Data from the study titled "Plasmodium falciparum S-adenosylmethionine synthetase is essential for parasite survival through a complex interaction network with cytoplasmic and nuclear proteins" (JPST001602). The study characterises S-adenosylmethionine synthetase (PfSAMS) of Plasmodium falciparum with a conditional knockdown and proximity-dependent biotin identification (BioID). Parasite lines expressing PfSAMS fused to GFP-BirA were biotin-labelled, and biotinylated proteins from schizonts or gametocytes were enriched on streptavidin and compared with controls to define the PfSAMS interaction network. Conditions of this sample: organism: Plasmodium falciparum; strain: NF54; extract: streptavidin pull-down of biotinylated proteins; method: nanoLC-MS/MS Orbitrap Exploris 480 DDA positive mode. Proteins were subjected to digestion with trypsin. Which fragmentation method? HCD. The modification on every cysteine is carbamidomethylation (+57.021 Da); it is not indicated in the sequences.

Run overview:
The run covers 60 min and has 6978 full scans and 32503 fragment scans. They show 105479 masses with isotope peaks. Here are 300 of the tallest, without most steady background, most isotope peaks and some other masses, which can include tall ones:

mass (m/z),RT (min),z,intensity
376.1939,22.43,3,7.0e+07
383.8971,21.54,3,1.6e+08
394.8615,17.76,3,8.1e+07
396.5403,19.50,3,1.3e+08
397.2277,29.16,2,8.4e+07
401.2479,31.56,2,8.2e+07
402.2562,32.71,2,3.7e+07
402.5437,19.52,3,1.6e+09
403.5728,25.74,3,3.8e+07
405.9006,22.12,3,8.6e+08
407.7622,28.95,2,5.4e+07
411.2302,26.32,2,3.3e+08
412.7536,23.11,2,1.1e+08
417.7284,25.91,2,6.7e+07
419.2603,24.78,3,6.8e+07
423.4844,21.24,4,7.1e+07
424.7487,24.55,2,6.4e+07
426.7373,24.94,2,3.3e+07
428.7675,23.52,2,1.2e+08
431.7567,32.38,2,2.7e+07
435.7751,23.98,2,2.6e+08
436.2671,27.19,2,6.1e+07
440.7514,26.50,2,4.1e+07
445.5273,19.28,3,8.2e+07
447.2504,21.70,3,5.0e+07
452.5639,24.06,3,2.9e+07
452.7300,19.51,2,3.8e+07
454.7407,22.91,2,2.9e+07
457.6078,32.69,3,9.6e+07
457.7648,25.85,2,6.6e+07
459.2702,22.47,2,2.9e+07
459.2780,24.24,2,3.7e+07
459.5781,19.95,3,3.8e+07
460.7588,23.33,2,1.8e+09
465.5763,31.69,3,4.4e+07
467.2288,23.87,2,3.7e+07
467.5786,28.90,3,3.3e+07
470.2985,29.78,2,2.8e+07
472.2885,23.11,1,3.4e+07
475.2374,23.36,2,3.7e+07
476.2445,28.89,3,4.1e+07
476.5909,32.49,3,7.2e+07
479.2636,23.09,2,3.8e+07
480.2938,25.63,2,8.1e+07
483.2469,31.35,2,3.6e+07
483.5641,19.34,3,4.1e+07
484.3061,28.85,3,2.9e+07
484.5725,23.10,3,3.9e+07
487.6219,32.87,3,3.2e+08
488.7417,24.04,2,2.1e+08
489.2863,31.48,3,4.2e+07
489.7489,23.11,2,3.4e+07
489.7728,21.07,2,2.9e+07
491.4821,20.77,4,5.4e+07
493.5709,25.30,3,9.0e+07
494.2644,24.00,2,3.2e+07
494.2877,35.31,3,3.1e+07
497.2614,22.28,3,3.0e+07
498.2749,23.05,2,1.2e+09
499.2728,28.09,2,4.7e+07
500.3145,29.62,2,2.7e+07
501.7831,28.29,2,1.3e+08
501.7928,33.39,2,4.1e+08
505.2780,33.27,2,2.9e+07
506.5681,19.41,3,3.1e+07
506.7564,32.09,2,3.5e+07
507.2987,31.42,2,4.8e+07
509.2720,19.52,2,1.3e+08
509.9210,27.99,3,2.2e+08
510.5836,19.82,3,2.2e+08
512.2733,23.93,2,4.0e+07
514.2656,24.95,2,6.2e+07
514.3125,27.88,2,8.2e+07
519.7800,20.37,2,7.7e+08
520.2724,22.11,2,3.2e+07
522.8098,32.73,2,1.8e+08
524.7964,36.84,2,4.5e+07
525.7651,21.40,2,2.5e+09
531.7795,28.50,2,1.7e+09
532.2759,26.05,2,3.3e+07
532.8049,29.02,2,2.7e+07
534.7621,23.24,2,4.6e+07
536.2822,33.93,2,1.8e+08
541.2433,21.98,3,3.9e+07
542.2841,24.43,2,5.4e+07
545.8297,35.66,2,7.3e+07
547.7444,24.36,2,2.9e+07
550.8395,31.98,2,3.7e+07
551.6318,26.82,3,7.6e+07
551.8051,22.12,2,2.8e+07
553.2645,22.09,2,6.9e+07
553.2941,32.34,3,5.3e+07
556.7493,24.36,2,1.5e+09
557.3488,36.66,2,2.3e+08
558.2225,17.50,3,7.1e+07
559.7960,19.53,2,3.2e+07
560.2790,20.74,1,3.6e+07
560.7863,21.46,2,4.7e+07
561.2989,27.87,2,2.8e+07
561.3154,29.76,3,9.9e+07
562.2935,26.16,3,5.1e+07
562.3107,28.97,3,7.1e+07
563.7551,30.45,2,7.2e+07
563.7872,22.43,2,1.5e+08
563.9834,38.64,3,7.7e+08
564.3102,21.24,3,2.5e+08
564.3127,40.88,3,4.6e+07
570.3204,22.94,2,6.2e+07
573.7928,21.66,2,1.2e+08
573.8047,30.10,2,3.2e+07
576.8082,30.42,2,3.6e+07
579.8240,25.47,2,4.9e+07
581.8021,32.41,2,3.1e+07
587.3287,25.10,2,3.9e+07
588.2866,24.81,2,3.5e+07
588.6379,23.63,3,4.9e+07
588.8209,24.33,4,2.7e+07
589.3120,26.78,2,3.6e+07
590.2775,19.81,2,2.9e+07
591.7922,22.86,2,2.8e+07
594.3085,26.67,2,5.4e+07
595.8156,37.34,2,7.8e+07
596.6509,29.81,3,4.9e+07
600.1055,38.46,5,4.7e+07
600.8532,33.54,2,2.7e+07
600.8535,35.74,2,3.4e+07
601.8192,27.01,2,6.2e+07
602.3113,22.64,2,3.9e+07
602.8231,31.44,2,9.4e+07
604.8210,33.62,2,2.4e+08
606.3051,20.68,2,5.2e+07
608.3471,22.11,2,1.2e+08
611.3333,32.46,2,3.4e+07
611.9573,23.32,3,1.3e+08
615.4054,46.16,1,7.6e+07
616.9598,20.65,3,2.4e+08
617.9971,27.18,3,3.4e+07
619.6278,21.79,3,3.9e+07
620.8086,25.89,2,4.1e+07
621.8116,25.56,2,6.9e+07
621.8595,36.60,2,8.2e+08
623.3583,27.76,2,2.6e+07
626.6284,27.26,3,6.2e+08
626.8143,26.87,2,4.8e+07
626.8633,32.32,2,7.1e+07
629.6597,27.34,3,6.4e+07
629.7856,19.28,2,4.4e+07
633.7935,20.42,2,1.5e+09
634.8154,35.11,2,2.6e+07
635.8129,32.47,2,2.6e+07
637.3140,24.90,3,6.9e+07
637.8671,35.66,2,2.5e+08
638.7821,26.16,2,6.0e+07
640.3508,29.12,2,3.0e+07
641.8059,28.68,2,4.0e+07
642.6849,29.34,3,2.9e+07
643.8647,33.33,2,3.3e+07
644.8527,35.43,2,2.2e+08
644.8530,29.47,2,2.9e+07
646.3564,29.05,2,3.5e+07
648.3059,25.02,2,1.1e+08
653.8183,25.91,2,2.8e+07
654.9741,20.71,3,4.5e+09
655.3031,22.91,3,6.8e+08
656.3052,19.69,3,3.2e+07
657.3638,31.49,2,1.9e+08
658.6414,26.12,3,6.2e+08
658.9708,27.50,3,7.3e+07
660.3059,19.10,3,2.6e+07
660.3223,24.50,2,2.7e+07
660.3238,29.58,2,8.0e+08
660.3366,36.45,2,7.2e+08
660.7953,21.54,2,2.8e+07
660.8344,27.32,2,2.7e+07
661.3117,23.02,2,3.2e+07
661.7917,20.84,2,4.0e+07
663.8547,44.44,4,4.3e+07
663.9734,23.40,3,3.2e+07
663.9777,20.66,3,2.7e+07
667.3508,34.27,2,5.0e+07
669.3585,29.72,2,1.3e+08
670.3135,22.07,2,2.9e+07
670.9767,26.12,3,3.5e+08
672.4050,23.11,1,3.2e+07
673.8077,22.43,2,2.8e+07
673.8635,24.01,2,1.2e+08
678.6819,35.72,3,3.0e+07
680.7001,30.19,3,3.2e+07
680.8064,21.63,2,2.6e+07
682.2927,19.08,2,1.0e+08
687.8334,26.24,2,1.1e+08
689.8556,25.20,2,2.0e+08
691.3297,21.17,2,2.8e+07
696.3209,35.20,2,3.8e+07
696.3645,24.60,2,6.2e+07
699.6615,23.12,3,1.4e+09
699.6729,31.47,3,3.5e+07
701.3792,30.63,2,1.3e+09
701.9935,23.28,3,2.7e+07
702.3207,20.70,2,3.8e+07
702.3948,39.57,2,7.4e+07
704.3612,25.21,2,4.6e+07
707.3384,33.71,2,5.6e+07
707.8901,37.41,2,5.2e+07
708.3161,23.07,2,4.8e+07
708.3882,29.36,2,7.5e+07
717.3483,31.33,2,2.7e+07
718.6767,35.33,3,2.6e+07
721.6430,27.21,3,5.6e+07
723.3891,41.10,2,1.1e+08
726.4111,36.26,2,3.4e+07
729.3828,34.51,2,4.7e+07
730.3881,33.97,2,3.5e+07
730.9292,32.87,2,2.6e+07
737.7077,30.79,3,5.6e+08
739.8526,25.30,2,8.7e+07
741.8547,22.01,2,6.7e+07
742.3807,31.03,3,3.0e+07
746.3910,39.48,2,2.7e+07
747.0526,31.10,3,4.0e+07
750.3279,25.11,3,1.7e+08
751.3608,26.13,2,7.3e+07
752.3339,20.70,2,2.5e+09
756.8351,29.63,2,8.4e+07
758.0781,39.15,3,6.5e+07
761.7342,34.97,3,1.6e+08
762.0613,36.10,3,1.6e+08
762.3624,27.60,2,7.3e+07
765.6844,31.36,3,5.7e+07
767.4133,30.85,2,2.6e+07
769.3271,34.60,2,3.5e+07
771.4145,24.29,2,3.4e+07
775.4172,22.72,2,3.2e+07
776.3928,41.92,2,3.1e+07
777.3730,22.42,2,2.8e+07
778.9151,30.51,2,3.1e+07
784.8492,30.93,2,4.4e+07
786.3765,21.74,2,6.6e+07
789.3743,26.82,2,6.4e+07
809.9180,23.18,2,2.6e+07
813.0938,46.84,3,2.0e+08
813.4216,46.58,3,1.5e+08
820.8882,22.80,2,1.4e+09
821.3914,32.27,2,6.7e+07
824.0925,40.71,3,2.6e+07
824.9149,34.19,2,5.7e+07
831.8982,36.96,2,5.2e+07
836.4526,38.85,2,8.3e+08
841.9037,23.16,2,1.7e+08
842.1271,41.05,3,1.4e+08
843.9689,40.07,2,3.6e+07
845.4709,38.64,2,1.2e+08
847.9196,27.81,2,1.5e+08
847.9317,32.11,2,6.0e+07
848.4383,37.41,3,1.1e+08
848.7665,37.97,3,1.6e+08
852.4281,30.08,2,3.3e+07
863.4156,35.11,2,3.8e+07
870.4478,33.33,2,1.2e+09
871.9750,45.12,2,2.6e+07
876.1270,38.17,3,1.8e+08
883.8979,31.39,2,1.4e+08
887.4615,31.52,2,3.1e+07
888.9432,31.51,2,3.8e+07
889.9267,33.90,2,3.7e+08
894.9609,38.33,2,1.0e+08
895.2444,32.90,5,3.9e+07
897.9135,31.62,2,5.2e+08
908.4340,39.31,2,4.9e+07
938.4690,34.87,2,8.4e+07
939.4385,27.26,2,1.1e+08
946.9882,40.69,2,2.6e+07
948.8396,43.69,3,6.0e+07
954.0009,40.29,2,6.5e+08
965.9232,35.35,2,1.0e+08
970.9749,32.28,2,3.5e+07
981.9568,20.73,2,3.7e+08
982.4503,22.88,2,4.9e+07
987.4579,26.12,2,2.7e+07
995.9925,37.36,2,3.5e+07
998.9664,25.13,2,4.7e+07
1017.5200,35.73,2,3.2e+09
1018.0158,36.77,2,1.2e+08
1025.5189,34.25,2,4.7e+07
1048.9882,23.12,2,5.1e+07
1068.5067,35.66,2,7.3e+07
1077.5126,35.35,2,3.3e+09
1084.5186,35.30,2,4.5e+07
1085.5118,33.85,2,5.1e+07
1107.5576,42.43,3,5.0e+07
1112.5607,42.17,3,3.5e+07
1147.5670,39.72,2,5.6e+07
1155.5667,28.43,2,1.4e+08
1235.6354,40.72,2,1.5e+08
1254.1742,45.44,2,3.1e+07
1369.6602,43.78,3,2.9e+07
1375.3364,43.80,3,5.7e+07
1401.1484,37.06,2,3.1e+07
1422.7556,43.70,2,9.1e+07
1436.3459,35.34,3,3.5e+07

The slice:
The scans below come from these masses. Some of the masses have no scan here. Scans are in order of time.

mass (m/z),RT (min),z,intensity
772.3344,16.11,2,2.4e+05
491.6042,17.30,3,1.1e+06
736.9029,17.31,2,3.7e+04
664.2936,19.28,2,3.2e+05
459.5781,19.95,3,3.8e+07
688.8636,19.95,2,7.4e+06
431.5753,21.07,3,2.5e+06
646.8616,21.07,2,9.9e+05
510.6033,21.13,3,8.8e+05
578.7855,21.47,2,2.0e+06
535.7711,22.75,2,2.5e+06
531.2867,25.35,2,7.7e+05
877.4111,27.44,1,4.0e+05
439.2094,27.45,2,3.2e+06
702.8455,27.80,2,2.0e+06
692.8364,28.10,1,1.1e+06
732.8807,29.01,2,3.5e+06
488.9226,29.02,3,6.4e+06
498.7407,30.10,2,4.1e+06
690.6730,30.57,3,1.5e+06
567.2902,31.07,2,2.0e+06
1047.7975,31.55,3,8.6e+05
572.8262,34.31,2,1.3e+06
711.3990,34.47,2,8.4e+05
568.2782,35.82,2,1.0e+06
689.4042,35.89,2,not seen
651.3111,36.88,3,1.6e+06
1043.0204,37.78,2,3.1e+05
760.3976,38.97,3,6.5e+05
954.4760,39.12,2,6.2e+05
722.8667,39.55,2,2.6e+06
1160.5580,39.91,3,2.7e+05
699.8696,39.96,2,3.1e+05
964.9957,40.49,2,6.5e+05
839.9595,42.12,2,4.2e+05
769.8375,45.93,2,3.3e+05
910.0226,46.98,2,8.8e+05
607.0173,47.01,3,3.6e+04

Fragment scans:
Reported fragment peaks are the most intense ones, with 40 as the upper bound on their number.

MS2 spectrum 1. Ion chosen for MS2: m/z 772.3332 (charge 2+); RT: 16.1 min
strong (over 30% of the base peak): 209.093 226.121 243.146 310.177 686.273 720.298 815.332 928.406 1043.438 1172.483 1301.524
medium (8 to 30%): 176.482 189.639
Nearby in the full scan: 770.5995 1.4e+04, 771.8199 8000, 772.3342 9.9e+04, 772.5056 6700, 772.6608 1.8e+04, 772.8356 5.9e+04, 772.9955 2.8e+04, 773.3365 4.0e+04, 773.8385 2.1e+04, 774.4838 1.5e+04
Ranking:
1. NKEEDLESCEYK (confidence 99%)
Fragment assignments:
m/z 310.177: y2
m/z 815.332: y6
m/z 928.406: y7
m/z 1043.438: y8
m/z 1172.483: y9
m/z 1301.524: y10
m/z 243.146: b2
m/z 226.121: b2-NH3

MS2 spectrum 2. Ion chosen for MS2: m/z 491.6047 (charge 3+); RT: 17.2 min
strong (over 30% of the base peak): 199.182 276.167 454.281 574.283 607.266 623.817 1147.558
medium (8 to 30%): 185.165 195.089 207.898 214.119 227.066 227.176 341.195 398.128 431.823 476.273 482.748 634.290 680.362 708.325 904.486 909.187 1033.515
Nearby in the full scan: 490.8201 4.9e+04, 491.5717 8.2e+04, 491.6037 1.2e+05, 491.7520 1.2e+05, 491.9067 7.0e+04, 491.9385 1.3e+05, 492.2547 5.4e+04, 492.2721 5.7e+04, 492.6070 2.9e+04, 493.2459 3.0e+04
Ranking:
1. IIVNENGKEETVK (confidence 99%)
Fragment assignments:
m/z 476.273: y4
m/z 904.486: y8
m/z 1033.515: y9
m/z 1147.558: y10
m/z 574.283: y10^2
m/z 623.817: y11^2
m/z 680.362: y12^2
m/z 227.176: b2
m/z 199.182: a2
m/z 214.119: internal VN

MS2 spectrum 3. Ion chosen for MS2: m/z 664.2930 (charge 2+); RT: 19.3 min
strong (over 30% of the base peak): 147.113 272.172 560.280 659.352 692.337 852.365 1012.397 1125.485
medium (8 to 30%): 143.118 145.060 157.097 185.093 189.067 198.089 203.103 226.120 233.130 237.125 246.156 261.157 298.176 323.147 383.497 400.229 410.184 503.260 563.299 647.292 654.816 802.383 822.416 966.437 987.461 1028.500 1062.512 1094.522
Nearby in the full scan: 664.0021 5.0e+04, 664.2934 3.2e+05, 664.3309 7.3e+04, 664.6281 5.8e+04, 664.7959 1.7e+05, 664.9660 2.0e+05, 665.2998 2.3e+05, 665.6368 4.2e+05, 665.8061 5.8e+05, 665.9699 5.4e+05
Ranking:
1. TTLCCEYQPR (confidence 99%)
Fragment assignments:
m/z 272.172: y2
m/z 400.229: y3
m/z 563.299: y4
m/z 692.337: y5
m/z 852.365: y6
m/z 1012.397: y7
m/z 1125.485: y8
m/z 203.103: b2
m/z 185.093: b2-H2O
m/z 298.176: b3-H2O
m/z 226.120: internal QP

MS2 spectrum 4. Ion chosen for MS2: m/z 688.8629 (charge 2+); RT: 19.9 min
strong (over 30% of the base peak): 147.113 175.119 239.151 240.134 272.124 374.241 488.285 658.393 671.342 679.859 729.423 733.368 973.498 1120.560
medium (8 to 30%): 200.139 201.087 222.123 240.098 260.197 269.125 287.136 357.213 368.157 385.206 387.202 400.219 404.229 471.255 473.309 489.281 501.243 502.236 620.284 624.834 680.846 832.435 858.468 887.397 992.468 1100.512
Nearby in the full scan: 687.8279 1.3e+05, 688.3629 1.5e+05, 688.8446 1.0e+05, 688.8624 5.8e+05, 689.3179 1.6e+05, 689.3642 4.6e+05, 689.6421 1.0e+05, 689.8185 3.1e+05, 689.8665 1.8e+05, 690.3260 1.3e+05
Ranking:
1. QKFDEAGQVNLK (confidence 99%)
Fragment assignments:
m/z 147.113: y1
m/z 260.197: y2
m/z 374.241: y3
m/z 473.309: y4
m/z 658.393: y6
m/z 729.423: y7
m/z 858.468: y8
m/z 973.498: y9
m/z 1120.560: y10
m/z 624.834: y11^2
m/z 404.229: b3
m/z 357.213: y3-NH3
m/z 239.151: b2-H2O
m/z 240.134: b2-NH3
m/z 387.202: b3-NH3
m/z 501.243: b4-H2O
m/z 887.397: b8-NH3
m/z 1100.512: b10-NH3
m/z 679.859: p-H2O^2
m/z 201.087: internal EA
Apparently also in the isolation window: EQQCVIMAENR/2 at m/z 689.32, with y1 175.119, y5 620.284, y6 733.368, y7 832.435, y8 992.468

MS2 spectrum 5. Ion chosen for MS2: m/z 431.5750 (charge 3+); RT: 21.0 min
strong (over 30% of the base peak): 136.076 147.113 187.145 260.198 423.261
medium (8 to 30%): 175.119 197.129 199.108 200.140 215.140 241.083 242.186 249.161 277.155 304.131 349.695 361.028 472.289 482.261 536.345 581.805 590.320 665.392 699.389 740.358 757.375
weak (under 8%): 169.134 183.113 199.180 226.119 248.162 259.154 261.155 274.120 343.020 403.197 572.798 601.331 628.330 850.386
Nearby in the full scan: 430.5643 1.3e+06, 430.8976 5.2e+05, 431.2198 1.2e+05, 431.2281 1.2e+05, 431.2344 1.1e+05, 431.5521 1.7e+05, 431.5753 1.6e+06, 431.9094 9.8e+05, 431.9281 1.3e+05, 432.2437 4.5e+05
Ranking:
1. LKEEQEIYIK (confidence 99%)
Fragment assignments:
m/z 147.113: y1
m/z 260.198: y2
m/z 423.261: y3
m/z 536.345: y4
m/z 665.392: y5
m/z 590.320: y9^2
m/z 242.186: b2
m/z 628.330: b5
m/z 757.375: b6
m/z 581.805: y9-NH3^2
m/z 482.261: b4-H2O
m/z 249.161: internal IY-CO
m/z 277.155: internal IY
m/z 136.076: imm. Y

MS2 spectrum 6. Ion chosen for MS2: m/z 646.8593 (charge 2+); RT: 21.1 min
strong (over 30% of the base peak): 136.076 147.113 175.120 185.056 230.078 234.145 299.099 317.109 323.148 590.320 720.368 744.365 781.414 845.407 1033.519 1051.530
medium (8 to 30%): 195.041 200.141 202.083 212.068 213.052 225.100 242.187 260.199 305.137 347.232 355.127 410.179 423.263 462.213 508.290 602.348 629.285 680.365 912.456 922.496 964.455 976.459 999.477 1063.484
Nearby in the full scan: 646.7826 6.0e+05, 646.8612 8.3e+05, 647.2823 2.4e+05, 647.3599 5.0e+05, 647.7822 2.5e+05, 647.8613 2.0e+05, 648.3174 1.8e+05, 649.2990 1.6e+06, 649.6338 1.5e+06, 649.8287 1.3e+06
Same neutral mass as scan 5, at another charge and at about the same time. The peaks in common include that scan's b2, y1, y2, y3 and y9^2.
Ranking:
1. LKEEQEIYIK (confidence 99%)
Fragment assignments:
m/z 147.113: y1
m/z 260.199: y2
m/z 423.263: y3
m/z 922.496: y7
m/z 1051.530: y8
m/z 590.320: y9^2
m/z 242.187: b2
m/z 1033.519: b8
m/z 136.076: imm. Y
Apparently also in the isolation window: DNSMTSYM(ox)LSK/2 at m/z 646.78, with b2 230.078, y2 234.145, b3 317.109, y3 347.232, y6 744.365, y7 845.407, y8 976.459, y9 1063.484

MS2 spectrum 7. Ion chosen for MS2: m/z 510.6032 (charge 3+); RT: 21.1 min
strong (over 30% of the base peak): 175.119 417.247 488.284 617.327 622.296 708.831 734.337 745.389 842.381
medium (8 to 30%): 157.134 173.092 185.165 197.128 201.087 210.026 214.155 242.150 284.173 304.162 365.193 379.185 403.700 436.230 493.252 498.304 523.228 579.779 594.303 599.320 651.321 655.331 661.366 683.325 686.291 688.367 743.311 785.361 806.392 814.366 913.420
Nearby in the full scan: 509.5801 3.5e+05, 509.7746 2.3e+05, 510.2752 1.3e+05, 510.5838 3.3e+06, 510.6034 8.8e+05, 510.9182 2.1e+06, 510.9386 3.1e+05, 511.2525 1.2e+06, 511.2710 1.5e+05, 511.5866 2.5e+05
Ranking:
1. QIIQQEEYTIHK (confidence 65%)
2. another sequence or form (confidence 35%)
Fragment assignments:
m/z 284.173: y2
m/z 498.304: y4
m/z 661.366: y5
m/z 242.150: b2
m/z 579.779: y9-NH3^2
m/z 214.155: a2

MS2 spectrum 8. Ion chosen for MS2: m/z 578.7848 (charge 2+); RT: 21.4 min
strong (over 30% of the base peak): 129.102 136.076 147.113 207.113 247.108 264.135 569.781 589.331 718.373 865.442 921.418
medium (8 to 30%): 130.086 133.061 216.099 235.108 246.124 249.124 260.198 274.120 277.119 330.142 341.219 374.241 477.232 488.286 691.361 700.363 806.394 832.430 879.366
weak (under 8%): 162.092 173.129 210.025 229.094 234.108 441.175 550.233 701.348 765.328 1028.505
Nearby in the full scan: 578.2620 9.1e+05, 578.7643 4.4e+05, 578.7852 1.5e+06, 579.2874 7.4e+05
Ranking:
1. QYFETNNIK (confidence 99%)
Fragment assignments:
m/z 147.113: y1
m/z 260.198: y2
m/z 374.241: y3
m/z 488.286: y4
m/z 589.331: y5
m/z 718.373: y6
m/z 865.442: y7
m/z 1028.505: y8
m/z 129.102: y1-H2O
m/z 130.086: y1-NH3
m/z 700.363: y6-H2O
m/z 701.348: y6-NH3
m/z 274.120: b2-H2O
m/z 550.233: b4-H2O
m/z 765.328: b6-H2O
m/z 879.366: b7-H2O
m/z 264.135: a2
m/z 569.781: p-H2O^2
m/z 216.099: internal TN
m/z 229.094: internal NN
m/z 249.124: internal FE-CO
m/z 277.119: internal FE
m/z 330.142: internal TNN
m/z 136.076: imm. Y

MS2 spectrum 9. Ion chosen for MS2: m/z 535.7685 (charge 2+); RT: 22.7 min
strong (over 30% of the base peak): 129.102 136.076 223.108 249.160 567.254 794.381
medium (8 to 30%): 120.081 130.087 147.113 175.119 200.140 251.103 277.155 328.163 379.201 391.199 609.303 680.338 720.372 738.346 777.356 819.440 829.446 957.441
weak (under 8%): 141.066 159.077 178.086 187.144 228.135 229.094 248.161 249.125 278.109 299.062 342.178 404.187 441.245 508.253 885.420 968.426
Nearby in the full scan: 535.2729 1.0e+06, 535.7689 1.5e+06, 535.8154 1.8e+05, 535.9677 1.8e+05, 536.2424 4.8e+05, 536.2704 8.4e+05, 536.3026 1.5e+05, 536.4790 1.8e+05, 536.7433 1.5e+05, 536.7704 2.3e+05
Ranking:
1. LYNIYNDR (confidence 99%)
Fragment assignments:
m/z 175.119: y1
m/z 404.187: y3
m/z 567.254: y4
m/z 680.338: y5
m/z 794.381: y6
m/z 957.441: y7
m/z 277.155: b2
m/z 391.199: b3
m/z 777.356: y6-NH3
m/z 249.160: a2
m/z 200.140: internal NI-CO
m/z 228.135: internal NI
m/z 136.076: imm. Y

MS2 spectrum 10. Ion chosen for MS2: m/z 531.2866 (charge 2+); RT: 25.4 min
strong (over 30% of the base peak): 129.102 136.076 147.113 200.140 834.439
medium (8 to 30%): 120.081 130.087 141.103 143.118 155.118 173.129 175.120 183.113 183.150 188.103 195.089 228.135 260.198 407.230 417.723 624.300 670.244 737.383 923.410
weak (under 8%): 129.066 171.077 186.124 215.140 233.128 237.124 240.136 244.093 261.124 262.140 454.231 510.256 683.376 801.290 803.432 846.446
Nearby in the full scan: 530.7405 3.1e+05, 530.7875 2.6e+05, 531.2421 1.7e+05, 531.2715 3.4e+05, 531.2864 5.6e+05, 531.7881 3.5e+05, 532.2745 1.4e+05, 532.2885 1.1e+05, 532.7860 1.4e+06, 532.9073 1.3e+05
Ranking:
1. NIPINESFK (confidence 99%)
Fragment assignments:
m/z 147.113: y1
m/z 510.256: y4
m/z 624.300: y5
m/z 737.383: y6
m/z 834.439: y7
m/z 417.723: y7^2
m/z 228.135: b2
m/z 129.102: y1-H2O
m/z 130.087: y1-NH3
m/z 200.140: a2
m/z 244.093: internal NE
m/z 454.231: internal PINE
m/z 120.081: imm. F

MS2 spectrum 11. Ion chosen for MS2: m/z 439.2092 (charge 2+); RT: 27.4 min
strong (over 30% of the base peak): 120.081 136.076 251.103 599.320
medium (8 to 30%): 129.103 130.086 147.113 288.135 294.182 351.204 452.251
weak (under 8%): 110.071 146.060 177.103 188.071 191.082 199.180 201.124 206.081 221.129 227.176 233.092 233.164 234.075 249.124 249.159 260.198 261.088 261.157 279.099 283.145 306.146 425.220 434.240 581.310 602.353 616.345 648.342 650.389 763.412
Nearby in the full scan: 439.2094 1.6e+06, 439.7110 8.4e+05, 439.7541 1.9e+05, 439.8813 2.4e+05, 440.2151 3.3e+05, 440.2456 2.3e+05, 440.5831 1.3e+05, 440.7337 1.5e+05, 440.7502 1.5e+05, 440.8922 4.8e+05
Ranking:
1. DYFTGFK (confidence 99%)
Fragment assignments:
m/z 147.113: y1
m/z 294.182: y2
m/z 351.204: y3
m/z 452.251: y4
m/z 599.320: y5
m/z 279.099: b2
m/z 129.103: y1-H2O
m/z 130.086: y1-NH3
m/z 434.240: y4-H2O
m/z 581.310: y5-H2O
m/z 261.088: b2-H2O
m/z 251.103: a2
m/z 221.129: internal FT-CO
m/z 249.124: internal FT
m/z 288.135: internal FTG-H2O
m/z 306.146: internal FTG
m/z 120.081: imm. F
m/z 136.076: imm. Y

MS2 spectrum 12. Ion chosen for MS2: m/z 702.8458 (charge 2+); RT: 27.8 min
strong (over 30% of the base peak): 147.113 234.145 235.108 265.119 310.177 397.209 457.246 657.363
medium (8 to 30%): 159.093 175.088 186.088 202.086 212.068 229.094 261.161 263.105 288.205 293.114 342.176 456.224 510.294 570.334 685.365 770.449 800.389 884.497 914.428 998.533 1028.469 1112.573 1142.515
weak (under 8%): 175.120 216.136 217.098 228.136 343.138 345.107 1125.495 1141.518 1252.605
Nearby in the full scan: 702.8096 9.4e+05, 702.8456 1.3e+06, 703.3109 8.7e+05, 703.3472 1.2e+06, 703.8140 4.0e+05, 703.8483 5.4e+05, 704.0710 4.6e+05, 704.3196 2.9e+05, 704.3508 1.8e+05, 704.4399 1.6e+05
Ranking:
1. YENNNIFIYSK (confidence 99%)
Fragment assignments:
m/z 147.113: y1
m/z 234.145: y2
m/z 397.209: y3
m/z 510.294: y4
m/z 657.363: y5
m/z 770.449: y6
m/z 884.497: y7
m/z 998.533: y8
m/z 1112.573: y9
m/z 293.114: b2
m/z 216.136: y2-H2O
m/z 265.119: a2
m/z 228.136: internal NI
m/z 229.094: internal NN
m/z 261.161: internal IF
m/z 342.176: internal NNI
m/z 343.138: internal NNN
m/z 456.224: internal NNNI
Apparently also in the isolation window: DFNNNDDIFYK/2 at m/z 702.81, with b2 263.105, y2 310.177, y3 457.246, y6 800.389, y7 914.428, y8 1028.469, y9 1142.515

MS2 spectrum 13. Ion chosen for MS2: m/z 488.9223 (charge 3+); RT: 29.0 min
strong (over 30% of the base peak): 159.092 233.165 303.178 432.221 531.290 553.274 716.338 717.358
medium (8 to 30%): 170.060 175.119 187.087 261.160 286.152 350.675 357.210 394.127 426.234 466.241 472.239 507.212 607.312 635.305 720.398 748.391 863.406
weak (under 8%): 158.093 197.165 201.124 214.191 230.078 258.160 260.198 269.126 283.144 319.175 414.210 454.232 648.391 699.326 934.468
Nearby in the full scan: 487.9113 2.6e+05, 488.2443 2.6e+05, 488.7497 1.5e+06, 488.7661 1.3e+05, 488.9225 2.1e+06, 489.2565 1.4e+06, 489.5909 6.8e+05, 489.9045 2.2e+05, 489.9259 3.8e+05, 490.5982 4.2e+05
Ranking:
1. KIDDYLWVEQR (confidence 99%)
Fragment assignments:
m/z 175.119: y1
m/z 303.178: y2
m/z 432.221: y3
m/z 531.290: y4
m/z 357.210: b3
m/z 472.239: b4
m/z 635.305: b5
m/z 748.391: b6
m/z 934.468: b7
m/z 158.093: y1-NH3
m/z 286.152: y2-NH3
m/z 414.210: y3-H2O
m/z 350.675: y5-NH3^2
m/z 454.232: b4-H2O
m/z 214.191: a2
m/z 607.312: a5
m/z 720.398: a6
m/z 394.127: internal DDY
m/z 507.212: internal IDDY
m/z 159.092: imm. W
Apparently also in the isolation window: LFYSFGSR/2 at m/z 488.75, with b2 261.160, y3 319.175, y4 466.241, y5 553.274, y6 716.338, y7 863.406

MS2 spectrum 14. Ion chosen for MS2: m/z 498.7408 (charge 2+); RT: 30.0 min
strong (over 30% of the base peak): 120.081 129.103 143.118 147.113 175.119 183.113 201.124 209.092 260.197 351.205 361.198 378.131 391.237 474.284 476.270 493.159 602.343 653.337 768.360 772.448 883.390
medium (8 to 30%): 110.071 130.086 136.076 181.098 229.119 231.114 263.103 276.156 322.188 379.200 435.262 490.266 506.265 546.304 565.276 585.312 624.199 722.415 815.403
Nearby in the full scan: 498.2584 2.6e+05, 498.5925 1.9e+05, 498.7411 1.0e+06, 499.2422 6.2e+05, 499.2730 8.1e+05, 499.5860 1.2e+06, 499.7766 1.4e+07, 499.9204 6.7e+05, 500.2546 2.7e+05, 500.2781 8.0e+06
Ranking:
1. LDDFDMLK (confidence 99%)
Fragment assignments:
m/z 147.113: y1
m/z 260.197: y2
m/z 391.237: y3
m/z 506.265: y4
m/z 653.337: y5
m/z 768.360: y6
m/z 883.390: y7
m/z 229.119: b2
m/z 129.103: y1-H2O
m/z 130.086: y1-NH3
m/z 201.124: a2
m/z 378.131: internal DDF
m/z 493.159: internal DDFD
m/z 120.081: imm. F

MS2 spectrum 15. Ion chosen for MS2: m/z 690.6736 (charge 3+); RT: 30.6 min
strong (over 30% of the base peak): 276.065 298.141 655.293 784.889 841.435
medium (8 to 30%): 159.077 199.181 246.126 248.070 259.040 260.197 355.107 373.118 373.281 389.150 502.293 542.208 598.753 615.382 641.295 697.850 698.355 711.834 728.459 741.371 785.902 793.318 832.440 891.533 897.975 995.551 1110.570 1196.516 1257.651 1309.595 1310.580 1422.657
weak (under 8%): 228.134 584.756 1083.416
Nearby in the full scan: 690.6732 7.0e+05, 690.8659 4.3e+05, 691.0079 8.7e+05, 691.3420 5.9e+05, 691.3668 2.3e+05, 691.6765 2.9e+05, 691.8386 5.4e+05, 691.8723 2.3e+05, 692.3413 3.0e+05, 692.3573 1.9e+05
Ranking:
1. DCIISSHFDHEENILLK (confidence 99%)
Fragment assignments:
m/z 260.197: y2
m/z 373.281: y3
m/z 995.551: y8
m/z 1110.570: y9
m/z 1257.651: y10
m/z 697.850: y11^2
m/z 741.371: y12^2
m/z 784.889: y13^2
m/z 841.435: y14^2
m/z 897.975: y15^2
m/z 276.065: b2
m/z 389.150: b3
m/z 248.070: a2
m/z 228.134: internal NI
m/z 698.355: y11^2 isotope

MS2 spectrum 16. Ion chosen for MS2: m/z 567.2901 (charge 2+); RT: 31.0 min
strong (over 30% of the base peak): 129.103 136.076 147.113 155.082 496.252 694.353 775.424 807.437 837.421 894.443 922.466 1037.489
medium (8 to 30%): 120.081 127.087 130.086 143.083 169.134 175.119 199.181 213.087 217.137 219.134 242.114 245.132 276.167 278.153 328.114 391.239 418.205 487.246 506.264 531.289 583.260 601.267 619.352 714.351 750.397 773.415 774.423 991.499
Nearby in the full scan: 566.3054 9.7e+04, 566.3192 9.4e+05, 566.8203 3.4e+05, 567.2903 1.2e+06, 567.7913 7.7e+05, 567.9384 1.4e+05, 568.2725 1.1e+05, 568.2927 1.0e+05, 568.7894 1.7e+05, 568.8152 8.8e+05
Ranking:
1. AAPGSMIDLMK (confidence 99%)
Fragment assignments:
m/z 147.113: y1
m/z 278.153: y2
m/z 391.239: y3
m/z 506.264: y4
m/z 619.352: y5
m/z 750.397: y6
m/z 837.421: y7
m/z 894.443: y8
m/z 991.499: y9
m/z 496.252: y9^2
m/z 143.083: b2
m/z 129.103: y1-H2O
m/z 130.086: y1-NH3
m/z 487.246: y9-H2O^2
m/z 242.114: internal PGS
m/z 601.267: internal PGSMID

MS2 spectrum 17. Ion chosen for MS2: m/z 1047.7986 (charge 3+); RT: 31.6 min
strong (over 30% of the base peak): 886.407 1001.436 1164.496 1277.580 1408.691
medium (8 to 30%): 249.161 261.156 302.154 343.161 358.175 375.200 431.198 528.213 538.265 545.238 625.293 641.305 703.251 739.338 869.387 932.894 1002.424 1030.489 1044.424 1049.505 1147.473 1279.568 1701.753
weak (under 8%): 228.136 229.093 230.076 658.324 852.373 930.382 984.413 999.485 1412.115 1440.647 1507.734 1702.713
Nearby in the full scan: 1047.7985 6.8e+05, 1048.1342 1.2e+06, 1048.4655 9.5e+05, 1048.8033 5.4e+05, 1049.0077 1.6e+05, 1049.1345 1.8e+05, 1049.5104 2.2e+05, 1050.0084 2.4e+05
Ranking:
1. MAVENINNIDKDDDNYIYDFNSYNNK (confidence 99%)
Fragment assignments:
m/z 261.156: y2
m/z 375.200: y3
m/z 538.265: y4
m/z 625.293: y5
m/z 739.338: y6
m/z 1001.436: y8
m/z 1164.496: y9
m/z 1277.580: y10
m/z 1440.647: y11
m/z 302.154: b3
m/z 431.198: b4
m/z 545.238: b5
m/z 658.324: b6
m/z 886.407: b8
m/z 999.485: b9
m/z 1701.753: b15
m/z 358.175: y3-NH3
m/z 984.413: y8-NH3
m/z 1147.473: y9-NH3
m/z 1412.115: y23-NH3^2
m/z 528.213: b5-NH3
m/z 641.305: b6-NH3
m/z 869.387: b8-NH3
m/z 228.136: internal NI
m/z 229.093: internal NN
m/z 230.076: internal DN
m/z 343.161: internal VEN

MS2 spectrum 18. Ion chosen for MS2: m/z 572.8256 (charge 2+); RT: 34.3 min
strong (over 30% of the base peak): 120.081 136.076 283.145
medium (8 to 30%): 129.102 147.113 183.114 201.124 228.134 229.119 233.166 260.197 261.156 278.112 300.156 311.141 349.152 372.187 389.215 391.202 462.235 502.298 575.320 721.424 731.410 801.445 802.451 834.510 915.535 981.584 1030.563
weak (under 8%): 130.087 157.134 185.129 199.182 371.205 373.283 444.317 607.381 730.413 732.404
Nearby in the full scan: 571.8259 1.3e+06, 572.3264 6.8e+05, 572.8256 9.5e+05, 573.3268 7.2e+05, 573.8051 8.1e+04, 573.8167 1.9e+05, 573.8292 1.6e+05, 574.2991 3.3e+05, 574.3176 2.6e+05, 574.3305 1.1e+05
Ranking:
1. YFINYAIIK (confidence 99%)
Fragment assignments:
m/z 147.113: y1
m/z 260.197: y2
m/z 373.283: y3
m/z 444.317: y4
m/z 607.381: y5
m/z 721.424: y6
m/z 834.510: y7
m/z 981.584: y8
m/z 311.141: b2
m/z 129.102: y1-H2O
m/z 130.087: y1-NH3
m/z 283.145: a2
m/z 157.134: internal AI-CO
m/z 185.129: internal AI
m/z 228.134: internal IN
m/z 278.112: internal NY
m/z 349.152: internal NYA
m/z 462.235: internal INYA
m/z 120.081: imm. F
m/z 136.076: imm. Y

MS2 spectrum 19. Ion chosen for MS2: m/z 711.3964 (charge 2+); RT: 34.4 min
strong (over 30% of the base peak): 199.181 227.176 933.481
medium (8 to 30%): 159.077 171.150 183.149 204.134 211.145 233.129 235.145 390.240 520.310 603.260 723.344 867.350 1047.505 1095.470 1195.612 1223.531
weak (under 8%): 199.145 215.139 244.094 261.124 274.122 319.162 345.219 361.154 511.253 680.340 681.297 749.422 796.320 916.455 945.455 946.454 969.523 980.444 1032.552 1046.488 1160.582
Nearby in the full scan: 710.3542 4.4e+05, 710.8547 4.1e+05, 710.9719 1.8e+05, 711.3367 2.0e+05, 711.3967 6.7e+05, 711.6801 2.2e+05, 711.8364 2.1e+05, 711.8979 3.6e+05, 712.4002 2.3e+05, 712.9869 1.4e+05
Ranking:
1. IIYVPLPNYSSR (confidence 90%)
Fragment assignments:
m/z 723.344: y6
m/z 933.481: y8
m/z 1032.552: y9
m/z 1195.612: y10
m/z 227.176: b2
m/z 390.240: b3
m/z 916.455: y8-NH3
m/z 199.181: a2
m/z 183.149: internal PL-CO
m/z 211.145: internal PL

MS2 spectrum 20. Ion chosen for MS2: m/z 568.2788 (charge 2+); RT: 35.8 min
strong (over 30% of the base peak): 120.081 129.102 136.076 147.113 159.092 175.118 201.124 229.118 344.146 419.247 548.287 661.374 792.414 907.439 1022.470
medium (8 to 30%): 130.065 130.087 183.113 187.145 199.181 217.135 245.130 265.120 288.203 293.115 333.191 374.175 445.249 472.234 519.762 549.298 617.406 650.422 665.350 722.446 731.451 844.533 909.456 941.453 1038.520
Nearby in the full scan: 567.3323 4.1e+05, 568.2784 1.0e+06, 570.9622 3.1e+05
Ranking:
1. LDDMLEMLR (confidence 99%)
Fragment assignments:
m/z 175.118: y1
m/z 288.203: y2
m/z 419.247: y3
m/z 548.287: y4
m/z 661.374: y5
m/z 792.414: y6
m/z 907.439: y7
m/z 1022.470: y8
m/z 229.118: b2
m/z 344.146: b3
m/z 201.124: a2
m/z 374.175: internal MLE

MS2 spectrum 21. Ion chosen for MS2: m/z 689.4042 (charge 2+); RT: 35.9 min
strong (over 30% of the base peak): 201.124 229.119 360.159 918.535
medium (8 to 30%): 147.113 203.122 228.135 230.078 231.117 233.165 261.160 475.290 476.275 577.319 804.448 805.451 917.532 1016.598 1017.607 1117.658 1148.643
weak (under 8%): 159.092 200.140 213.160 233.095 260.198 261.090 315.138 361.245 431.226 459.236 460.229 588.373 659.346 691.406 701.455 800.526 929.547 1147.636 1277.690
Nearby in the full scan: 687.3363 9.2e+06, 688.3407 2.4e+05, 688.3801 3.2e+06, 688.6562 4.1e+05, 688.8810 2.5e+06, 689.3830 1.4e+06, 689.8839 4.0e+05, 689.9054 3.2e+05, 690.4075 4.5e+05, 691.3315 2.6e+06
Ranking:
1. IFTSEVLISLQK (confidence 98%)
Fragment assignments:
m/z 147.113: y1
m/z 475.290: y4
m/z 588.373: y5
m/z 701.455: y6
m/z 800.526: y7
m/z 1016.598: y9
m/z 1117.658: y10
m/z 261.160: b2
m/z 431.226: b4-H2O
m/z 659.346: b6-H2O
m/z 233.165: a2
Apparently also in the isolation window: VEMVINITDTLK/2 at m/z 688.38, with b2 229.119, y2 260.198, b3 360.159, y3 361.245, y4 476.275, y5 577.319, y7 804.448, y8 917.532, y10 1147.636

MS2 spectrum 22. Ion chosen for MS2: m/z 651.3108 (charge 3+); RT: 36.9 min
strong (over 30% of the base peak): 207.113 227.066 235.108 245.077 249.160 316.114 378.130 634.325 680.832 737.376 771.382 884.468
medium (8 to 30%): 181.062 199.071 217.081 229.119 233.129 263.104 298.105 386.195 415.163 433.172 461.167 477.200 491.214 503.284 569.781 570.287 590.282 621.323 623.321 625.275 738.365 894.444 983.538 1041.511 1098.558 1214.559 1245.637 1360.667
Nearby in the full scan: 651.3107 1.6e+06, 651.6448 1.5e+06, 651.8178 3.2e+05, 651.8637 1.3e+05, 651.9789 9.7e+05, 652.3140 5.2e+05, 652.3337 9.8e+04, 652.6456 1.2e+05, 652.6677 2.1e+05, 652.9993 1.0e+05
Ranking:
1. EDAYIDFDVIHMDQLK (confidence 99%)
Fragment assignments:
m/z 503.284: y4
m/z 634.325: y5
m/z 771.382: y6
m/z 386.195: y6^2
m/z 884.468: y7
m/z 983.538: y8
m/z 1098.558: y9
m/z 1245.637: y10
m/z 623.321: y10^2
m/z 1360.667: y11
m/z 680.832: y11^2
m/z 737.376: y12^2
m/z 245.077: b2
m/z 316.114: b3
m/z 227.066: b2-H2O
m/z 298.105: b3-H2O
m/z 461.167: b4-H2O
m/z 217.081: a2
m/z 207.113: internal AY-CO
m/z 229.119: internal ID
m/z 235.108: internal AY
m/z 263.104: internal DF
m/z 378.130: internal DFD
m/z 477.200: internal DFDV
m/z 491.214: internal IDFD

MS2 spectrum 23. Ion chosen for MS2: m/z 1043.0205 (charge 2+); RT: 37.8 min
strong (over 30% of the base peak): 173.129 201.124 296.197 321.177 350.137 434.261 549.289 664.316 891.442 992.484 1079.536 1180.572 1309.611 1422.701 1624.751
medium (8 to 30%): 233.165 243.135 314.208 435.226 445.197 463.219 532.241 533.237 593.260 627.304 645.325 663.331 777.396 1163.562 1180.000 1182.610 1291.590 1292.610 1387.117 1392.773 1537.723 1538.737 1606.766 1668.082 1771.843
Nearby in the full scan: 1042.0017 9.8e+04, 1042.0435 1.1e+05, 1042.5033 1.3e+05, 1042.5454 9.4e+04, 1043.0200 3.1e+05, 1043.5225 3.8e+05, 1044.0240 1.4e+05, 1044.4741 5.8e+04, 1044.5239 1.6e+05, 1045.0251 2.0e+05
Ranking:
1. ISIFSDLETSTNIDDISSK (confidence 99%)
Fragment assignments:
m/z 321.177: y3
m/z 434.261: y4
m/z 549.289: y5
m/z 664.316: y6
m/z 777.396: y7
m/z 891.442: y8
m/z 992.484: y9
m/z 1180.572: y11
m/z 1309.611: y12
m/z 1422.701: y13
m/z 1537.723: y14
m/z 1624.751: y15
m/z 201.124: b2
m/z 314.208: b3
m/z 663.331: b6
m/z 296.197: b3-H2O
m/z 645.325: b6-H2O
m/z 173.129: a2
m/z 243.135: internal LE
m/z 350.137: internal FSD
m/z 435.226: internal SIFS
m/z 463.219: internal IFSD
m/z 1538.737: y14 isotope

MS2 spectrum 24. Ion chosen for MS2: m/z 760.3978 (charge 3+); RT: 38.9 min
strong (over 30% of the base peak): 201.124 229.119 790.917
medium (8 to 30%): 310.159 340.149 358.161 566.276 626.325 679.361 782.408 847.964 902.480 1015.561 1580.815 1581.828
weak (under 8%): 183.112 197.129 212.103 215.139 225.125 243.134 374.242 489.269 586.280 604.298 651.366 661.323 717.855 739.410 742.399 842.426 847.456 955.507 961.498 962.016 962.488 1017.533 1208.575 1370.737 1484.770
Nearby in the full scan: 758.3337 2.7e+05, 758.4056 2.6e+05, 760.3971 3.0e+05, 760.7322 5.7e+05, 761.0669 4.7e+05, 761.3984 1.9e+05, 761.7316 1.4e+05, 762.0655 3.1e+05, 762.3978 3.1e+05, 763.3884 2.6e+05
Ranking:
1. DLELDIPNK(bio)IYIHDNLK (confidence 90%)
Fragment assignments:
m/z 374.242: y3
m/z 489.269: y4
m/z 626.325: y5
m/z 739.410: y6
m/z 902.480: y7
m/z 1015.561: y8
m/z 742.399: y10^2
m/z 1580.815: y11
m/z 790.917: y11^2
m/z 847.456: y12^2
m/z 961.498: y14^2
m/z 229.119: b2
m/z 358.161: b3
m/z 586.280: b5
m/z 782.408: y11-NH3^2
m/z 1017.533: y15-NH3^2
m/z 340.149: b3-H2O
m/z 201.124: a2
m/z 212.103: internal PN
m/z 215.139: internal LE-CO
m/z 225.125: internal LE-H2O
m/z 243.134: internal LE
m/z 566.276: internal PNK(bio)
m/z 679.361: internal IPNK(bio)
m/z 842.426: internal PNK(bio)IY
m/z 955.507: internal PNK(bio)IYI
m/z 847.964: y12^2 isotope
m/z 1581.828: y11 isotope

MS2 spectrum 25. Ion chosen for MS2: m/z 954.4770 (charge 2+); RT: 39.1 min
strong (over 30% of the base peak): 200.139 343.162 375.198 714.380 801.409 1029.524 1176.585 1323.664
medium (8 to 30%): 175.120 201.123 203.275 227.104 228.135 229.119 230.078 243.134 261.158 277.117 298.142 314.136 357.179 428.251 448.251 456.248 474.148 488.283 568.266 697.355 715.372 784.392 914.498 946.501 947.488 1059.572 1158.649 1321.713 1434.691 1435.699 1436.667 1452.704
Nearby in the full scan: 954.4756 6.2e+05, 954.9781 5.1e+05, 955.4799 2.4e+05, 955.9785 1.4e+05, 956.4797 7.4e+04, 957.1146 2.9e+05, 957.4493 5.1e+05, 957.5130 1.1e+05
Ranking:
1. LDNIEFFDISPELNNK (confidence 99%)
Fragment assignments:
m/z 261.158: y2
m/z 375.198: y3
m/z 488.283: y4
m/z 714.380: y6
m/z 801.409: y7
m/z 914.498: y8
m/z 1029.524: y9
m/z 1176.585: y10
m/z 1323.664: y11
m/z 1452.704: y12
m/z 229.119: b2
m/z 343.162: b3
m/z 456.248: b4
m/z 697.355: y6-NH3
m/z 784.392: y7-NH3
m/z 1434.691: y12-H2O
m/z 568.266: b5-NH3
m/z 201.123: a2
m/z 428.251: a4
m/z 200.139: internal NI-CO
m/z 227.104: internal PE
m/z 228.135: internal NI
m/z 230.078: internal DN
m/z 243.134: internal IE
m/z 277.117: internal EF
m/z 314.136: internal SPE
m/z 357.179: internal NIE
m/z 1435.699: y12-H2O isotope

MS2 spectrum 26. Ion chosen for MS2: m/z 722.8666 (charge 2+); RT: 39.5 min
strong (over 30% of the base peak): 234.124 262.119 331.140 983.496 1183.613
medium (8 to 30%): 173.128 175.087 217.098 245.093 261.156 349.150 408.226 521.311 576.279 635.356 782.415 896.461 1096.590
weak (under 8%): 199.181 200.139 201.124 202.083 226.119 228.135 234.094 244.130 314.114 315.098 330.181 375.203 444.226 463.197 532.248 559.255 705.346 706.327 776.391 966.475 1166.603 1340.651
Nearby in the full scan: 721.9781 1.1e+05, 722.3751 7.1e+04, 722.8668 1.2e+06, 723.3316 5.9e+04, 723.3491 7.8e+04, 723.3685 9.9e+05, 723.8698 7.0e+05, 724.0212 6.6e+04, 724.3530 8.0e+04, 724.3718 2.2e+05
Ranking:
1. NFSLSNFNLFNK (confidence 99%)
Fragment assignments:
m/z 261.156: y2
m/z 408.226: y3
m/z 521.311: y4
m/z 635.356: y5
m/z 782.415: y6
m/z 896.461: y7
m/z 983.496: y8
m/z 1096.590: y9
m/z 1183.613: y10
m/z 262.119: b2
m/z 349.150: b3
m/z 244.130: y2-NH3
m/z 966.475: y8-NH3
m/z 1166.603: y10-NH3
m/z 245.093: b2-NH3
m/z 331.140: b3-H2O
m/z 444.226: b4-H2O
m/z 532.248: b5-NH3
m/z 234.124: a2
m/z 173.128: internal SL-CO
m/z 200.139: internal NL-CO
m/z 201.124: internal SL
m/z 202.083: internal SN
m/z 228.135: internal NL
m/z 375.203: internal FNL
m/z 463.197: internal SNFN

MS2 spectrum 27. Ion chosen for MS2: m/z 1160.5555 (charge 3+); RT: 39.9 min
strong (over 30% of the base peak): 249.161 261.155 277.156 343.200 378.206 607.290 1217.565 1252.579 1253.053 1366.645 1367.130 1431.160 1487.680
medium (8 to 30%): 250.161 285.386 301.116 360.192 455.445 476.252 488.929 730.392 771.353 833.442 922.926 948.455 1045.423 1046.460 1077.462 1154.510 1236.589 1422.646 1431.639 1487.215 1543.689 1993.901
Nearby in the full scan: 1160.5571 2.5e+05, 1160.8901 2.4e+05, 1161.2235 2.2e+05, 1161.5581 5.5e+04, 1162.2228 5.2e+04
Ranking:
1. IYTQIENIANDIVFCHN(deam)DLQENNIMNTNK (confidence 40%)
2. IYTQIENIANDIVFCHNDLQENNIMNTNK isolated at M+1 (confidence 10%)
3. IYTQIENIAN(deam)DIVFCHNDLQENNIMNTNK (confidence 10%)
4. IYTQIEN(deam)IANDIVFCHNDLQENNIMNTNK (confidence 10%)
5. another sequence or form (confidence 30%)
Fragment assignments, assuming the first:
m/z 261.155: y2
m/z 476.252: y4
m/z 607.290: y5
m/z 948.455: y8
m/z 1046.460: y17^2
m/z 1217.565: y20^2
m/z 1253.053: y21^2
m/z 1366.645: y23^2
m/z 1431.160: y24^2
m/z 1487.680: y25^2
m/z 277.156: b2
m/z 378.206: b3
m/z 1422.646: y24-NH3^2
m/z 360.192: b3-H2O
m/z 249.161: a2
m/z 301.116: internal AND
m/z 343.200: internal TQI

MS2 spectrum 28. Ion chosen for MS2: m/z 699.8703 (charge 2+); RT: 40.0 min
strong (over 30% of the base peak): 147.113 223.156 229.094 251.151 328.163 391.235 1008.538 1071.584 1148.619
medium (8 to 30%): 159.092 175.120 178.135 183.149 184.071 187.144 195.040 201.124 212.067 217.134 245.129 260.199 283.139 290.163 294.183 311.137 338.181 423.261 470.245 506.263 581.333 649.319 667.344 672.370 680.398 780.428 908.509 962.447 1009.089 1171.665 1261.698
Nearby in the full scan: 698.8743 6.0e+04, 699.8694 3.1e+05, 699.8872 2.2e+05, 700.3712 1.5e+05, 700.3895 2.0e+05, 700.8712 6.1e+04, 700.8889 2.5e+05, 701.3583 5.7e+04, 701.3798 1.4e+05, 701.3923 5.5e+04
Ranking:
1. NNVYDIVSAYLK (confidence 99%)
Fragment assignments:
m/z 147.113: y1
m/z 260.199: y2
m/z 423.261: y3
m/z 581.333: y5
m/z 680.398: y6
m/z 908.509: y8
m/z 1071.584: y9
m/z 229.094: b2
m/z 328.163: b3
m/z 212.067: b2-NH3
m/z 311.137: b3-NH3
Apparently also in the isolation window: HLSLSELIDPFK/2 at m/z 699.89, with b2 251.151, y2 294.183, b3 338.181, y3 391.235, y4 506.263, b6 667.344, b7 780.428, b9 1008.538, y10 1148.619

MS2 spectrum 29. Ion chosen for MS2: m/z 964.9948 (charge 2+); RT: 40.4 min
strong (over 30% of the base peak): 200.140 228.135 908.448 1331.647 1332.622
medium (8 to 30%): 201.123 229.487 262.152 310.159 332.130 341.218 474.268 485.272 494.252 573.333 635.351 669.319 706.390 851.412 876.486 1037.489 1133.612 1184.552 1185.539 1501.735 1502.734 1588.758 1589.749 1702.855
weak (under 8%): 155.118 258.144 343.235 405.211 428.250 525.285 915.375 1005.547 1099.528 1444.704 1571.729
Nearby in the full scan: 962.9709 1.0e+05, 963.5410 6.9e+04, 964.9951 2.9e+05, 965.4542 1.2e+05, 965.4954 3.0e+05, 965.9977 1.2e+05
Ranking:
1. NIISGIFFEGYDVNNVK (confidence 99%)
Fragment assignments:
m/z 474.268: y4
m/z 573.333: y5
m/z 851.412: y7
m/z 908.448: y8
m/z 1037.489: y9
m/z 1184.552: y10
m/z 1444.704: y12
m/z 1501.735: y13
m/z 1588.758: y14
m/z 228.135: b2
m/z 341.218: b3
m/z 428.250: b4
m/z 485.272: b5
m/z 1571.729: y14-NH3
m/z 200.140: a2
m/z 201.123: internal IS
m/z 258.144: internal ISG
m/z 405.211: internal SGIF
m/z 1502.734: y13 isotope
m/z 1589.749: y14 isotope

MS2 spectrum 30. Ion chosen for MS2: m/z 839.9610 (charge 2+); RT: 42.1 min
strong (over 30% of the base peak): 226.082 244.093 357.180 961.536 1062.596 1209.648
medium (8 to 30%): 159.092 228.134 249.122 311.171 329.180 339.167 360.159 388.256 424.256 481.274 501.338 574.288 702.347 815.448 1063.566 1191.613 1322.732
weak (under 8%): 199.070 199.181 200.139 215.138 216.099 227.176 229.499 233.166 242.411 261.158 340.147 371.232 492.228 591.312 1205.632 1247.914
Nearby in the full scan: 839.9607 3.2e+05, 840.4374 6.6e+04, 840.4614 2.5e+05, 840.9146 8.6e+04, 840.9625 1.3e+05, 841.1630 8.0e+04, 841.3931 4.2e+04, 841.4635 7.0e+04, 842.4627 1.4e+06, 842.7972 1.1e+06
Ranking:
1. ENIIFTPDFTLQLK (confidence 99%)
Fragment assignments:
m/z 388.256: y3
m/z 501.338: y4
m/z 961.536: y8
m/z 481.274: y8^2
m/z 1062.596: y9
m/z 1209.648: y10
m/z 1322.732: y11
m/z 244.093: b2
m/z 357.180: b3
m/z 371.232: y3-NH3
m/z 226.082: b2-H2O
m/z 339.167: b3-H2O
m/z 340.147: b3-NH3
m/z 216.099: a2
m/z 329.180: a3
m/z 199.181: internal II-CO
m/z 200.139: internal NI-CO
m/z 215.138: internal TL
m/z 227.176: internal II
m/z 228.134: internal NI
m/z 233.166: internal IF-CO
m/z 249.122: internal FT
m/z 261.158: internal IF
m/z 360.159: internal PDF
m/z 574.288: internal PDFTL
m/z 702.347: internal PDFTLQ

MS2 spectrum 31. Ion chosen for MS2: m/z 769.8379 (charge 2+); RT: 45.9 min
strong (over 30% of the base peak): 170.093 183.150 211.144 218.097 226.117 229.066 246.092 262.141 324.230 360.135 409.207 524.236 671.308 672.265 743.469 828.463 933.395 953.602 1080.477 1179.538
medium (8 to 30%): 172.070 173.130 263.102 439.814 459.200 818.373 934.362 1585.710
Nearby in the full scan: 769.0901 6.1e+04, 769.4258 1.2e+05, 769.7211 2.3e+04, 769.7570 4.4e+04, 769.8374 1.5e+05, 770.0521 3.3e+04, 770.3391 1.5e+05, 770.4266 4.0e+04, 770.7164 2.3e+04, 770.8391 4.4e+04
Ranking:
1. NMNVFDFFDFDK (confidence 99%)
Fragment assignments:
m/z 262.141: y2
m/z 409.207: y3
m/z 524.236: y4
m/z 671.308: y5
m/z 818.373: y6
m/z 933.395: y7
m/z 1080.477: y8
m/z 1179.538: y9
m/z 246.092: b2
m/z 360.135: b3
m/z 459.200: b4
m/z 229.066: b2-NH3
m/z 218.097: a2
m/z 263.102: internal FD

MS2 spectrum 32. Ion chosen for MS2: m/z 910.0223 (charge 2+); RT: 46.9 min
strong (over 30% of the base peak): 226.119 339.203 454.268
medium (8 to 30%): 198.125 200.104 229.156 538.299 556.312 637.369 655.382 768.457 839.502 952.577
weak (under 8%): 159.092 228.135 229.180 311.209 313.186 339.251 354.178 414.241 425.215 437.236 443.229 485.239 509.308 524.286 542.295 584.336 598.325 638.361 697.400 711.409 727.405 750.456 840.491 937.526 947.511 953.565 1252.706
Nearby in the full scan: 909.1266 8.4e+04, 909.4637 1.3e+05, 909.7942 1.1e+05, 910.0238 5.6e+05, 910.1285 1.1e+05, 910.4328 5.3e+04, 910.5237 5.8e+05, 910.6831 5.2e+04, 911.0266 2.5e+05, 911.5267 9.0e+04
Ranking:
1. GAAITAAVIALNADIPQLP (confidence 99%)
Fragment assignments:
m/z 229.156: y2
m/z 454.268: y4
m/z 200.104: b3
m/z 313.186: b4
m/z 414.241: b5
m/z 556.312: b7
m/z 655.382: b8
m/z 768.457: b9
m/z 839.502: b10
m/z 952.577: b11
m/z 1252.706: b14
m/z 339.203: y3-H2O
m/z 437.236: y4-NH3
m/z 538.299: b7-H2O
m/z 637.369: b8-H2O
m/z 750.456: b9-H2O

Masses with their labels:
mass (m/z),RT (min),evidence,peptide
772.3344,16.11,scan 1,NKEEDLESCEYK
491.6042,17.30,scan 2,IIVNENGKEETVK
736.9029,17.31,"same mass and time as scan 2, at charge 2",IIVNENGKEETVK
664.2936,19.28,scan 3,TTLCCEYQPR
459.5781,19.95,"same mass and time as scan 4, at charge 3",QKFDEAGQVNLK
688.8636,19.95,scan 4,QKFDEAGQVNLK
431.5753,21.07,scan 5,LKEEQEIYIK
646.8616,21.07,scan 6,LKEEQEIYIK
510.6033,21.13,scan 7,QIIQQEEYTIHK (uncertain)
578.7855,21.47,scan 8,QYFETNNIK
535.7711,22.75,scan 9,LYNIYNDR
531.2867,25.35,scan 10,NIPINESFK
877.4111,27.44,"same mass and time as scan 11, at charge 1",DYFTGFK
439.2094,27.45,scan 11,DYFTGFK
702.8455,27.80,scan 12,YENNNIFIYSK
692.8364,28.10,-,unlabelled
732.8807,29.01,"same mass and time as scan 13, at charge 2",KIDDYLWVEQR
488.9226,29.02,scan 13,KIDDYLWVEQR
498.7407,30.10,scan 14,LDDFDMLK
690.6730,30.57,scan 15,DCIISSHFDHEENILLK
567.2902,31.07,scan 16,AAPGSMIDLMK
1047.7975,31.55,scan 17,MAVENINNIDKDDDNYIYDFNSYNNK
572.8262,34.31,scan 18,YFINYAIIK
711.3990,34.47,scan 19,IIYVPLPNYSSR
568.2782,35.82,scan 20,LDDMLEMLR
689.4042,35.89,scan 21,IFTSEVLISLQK
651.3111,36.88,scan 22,EDAYIDFDVIHMDQLK
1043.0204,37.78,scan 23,ISIFSDLETSTNIDDISSK
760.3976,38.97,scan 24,DLELDIPNK(bio)IYIHDNLK
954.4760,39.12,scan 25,LDNIEFFDISPELNNK
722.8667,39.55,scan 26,NFSLSNFNLFNK
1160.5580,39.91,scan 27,IYTQIENIANDIVFCHN(deam)DLQENNIMNTNK (only a guess)
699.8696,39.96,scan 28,NNVYDIVSAYLK
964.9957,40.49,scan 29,NIISGIFFEGYDVNNVK
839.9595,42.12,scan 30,ENIIFTPDFTLQLK
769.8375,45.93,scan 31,NMNVFDFFDFDK
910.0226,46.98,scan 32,GAAITAAVIALNADIPQLP
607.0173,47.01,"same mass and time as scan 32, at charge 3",GAAITAAVIALNADIPQLP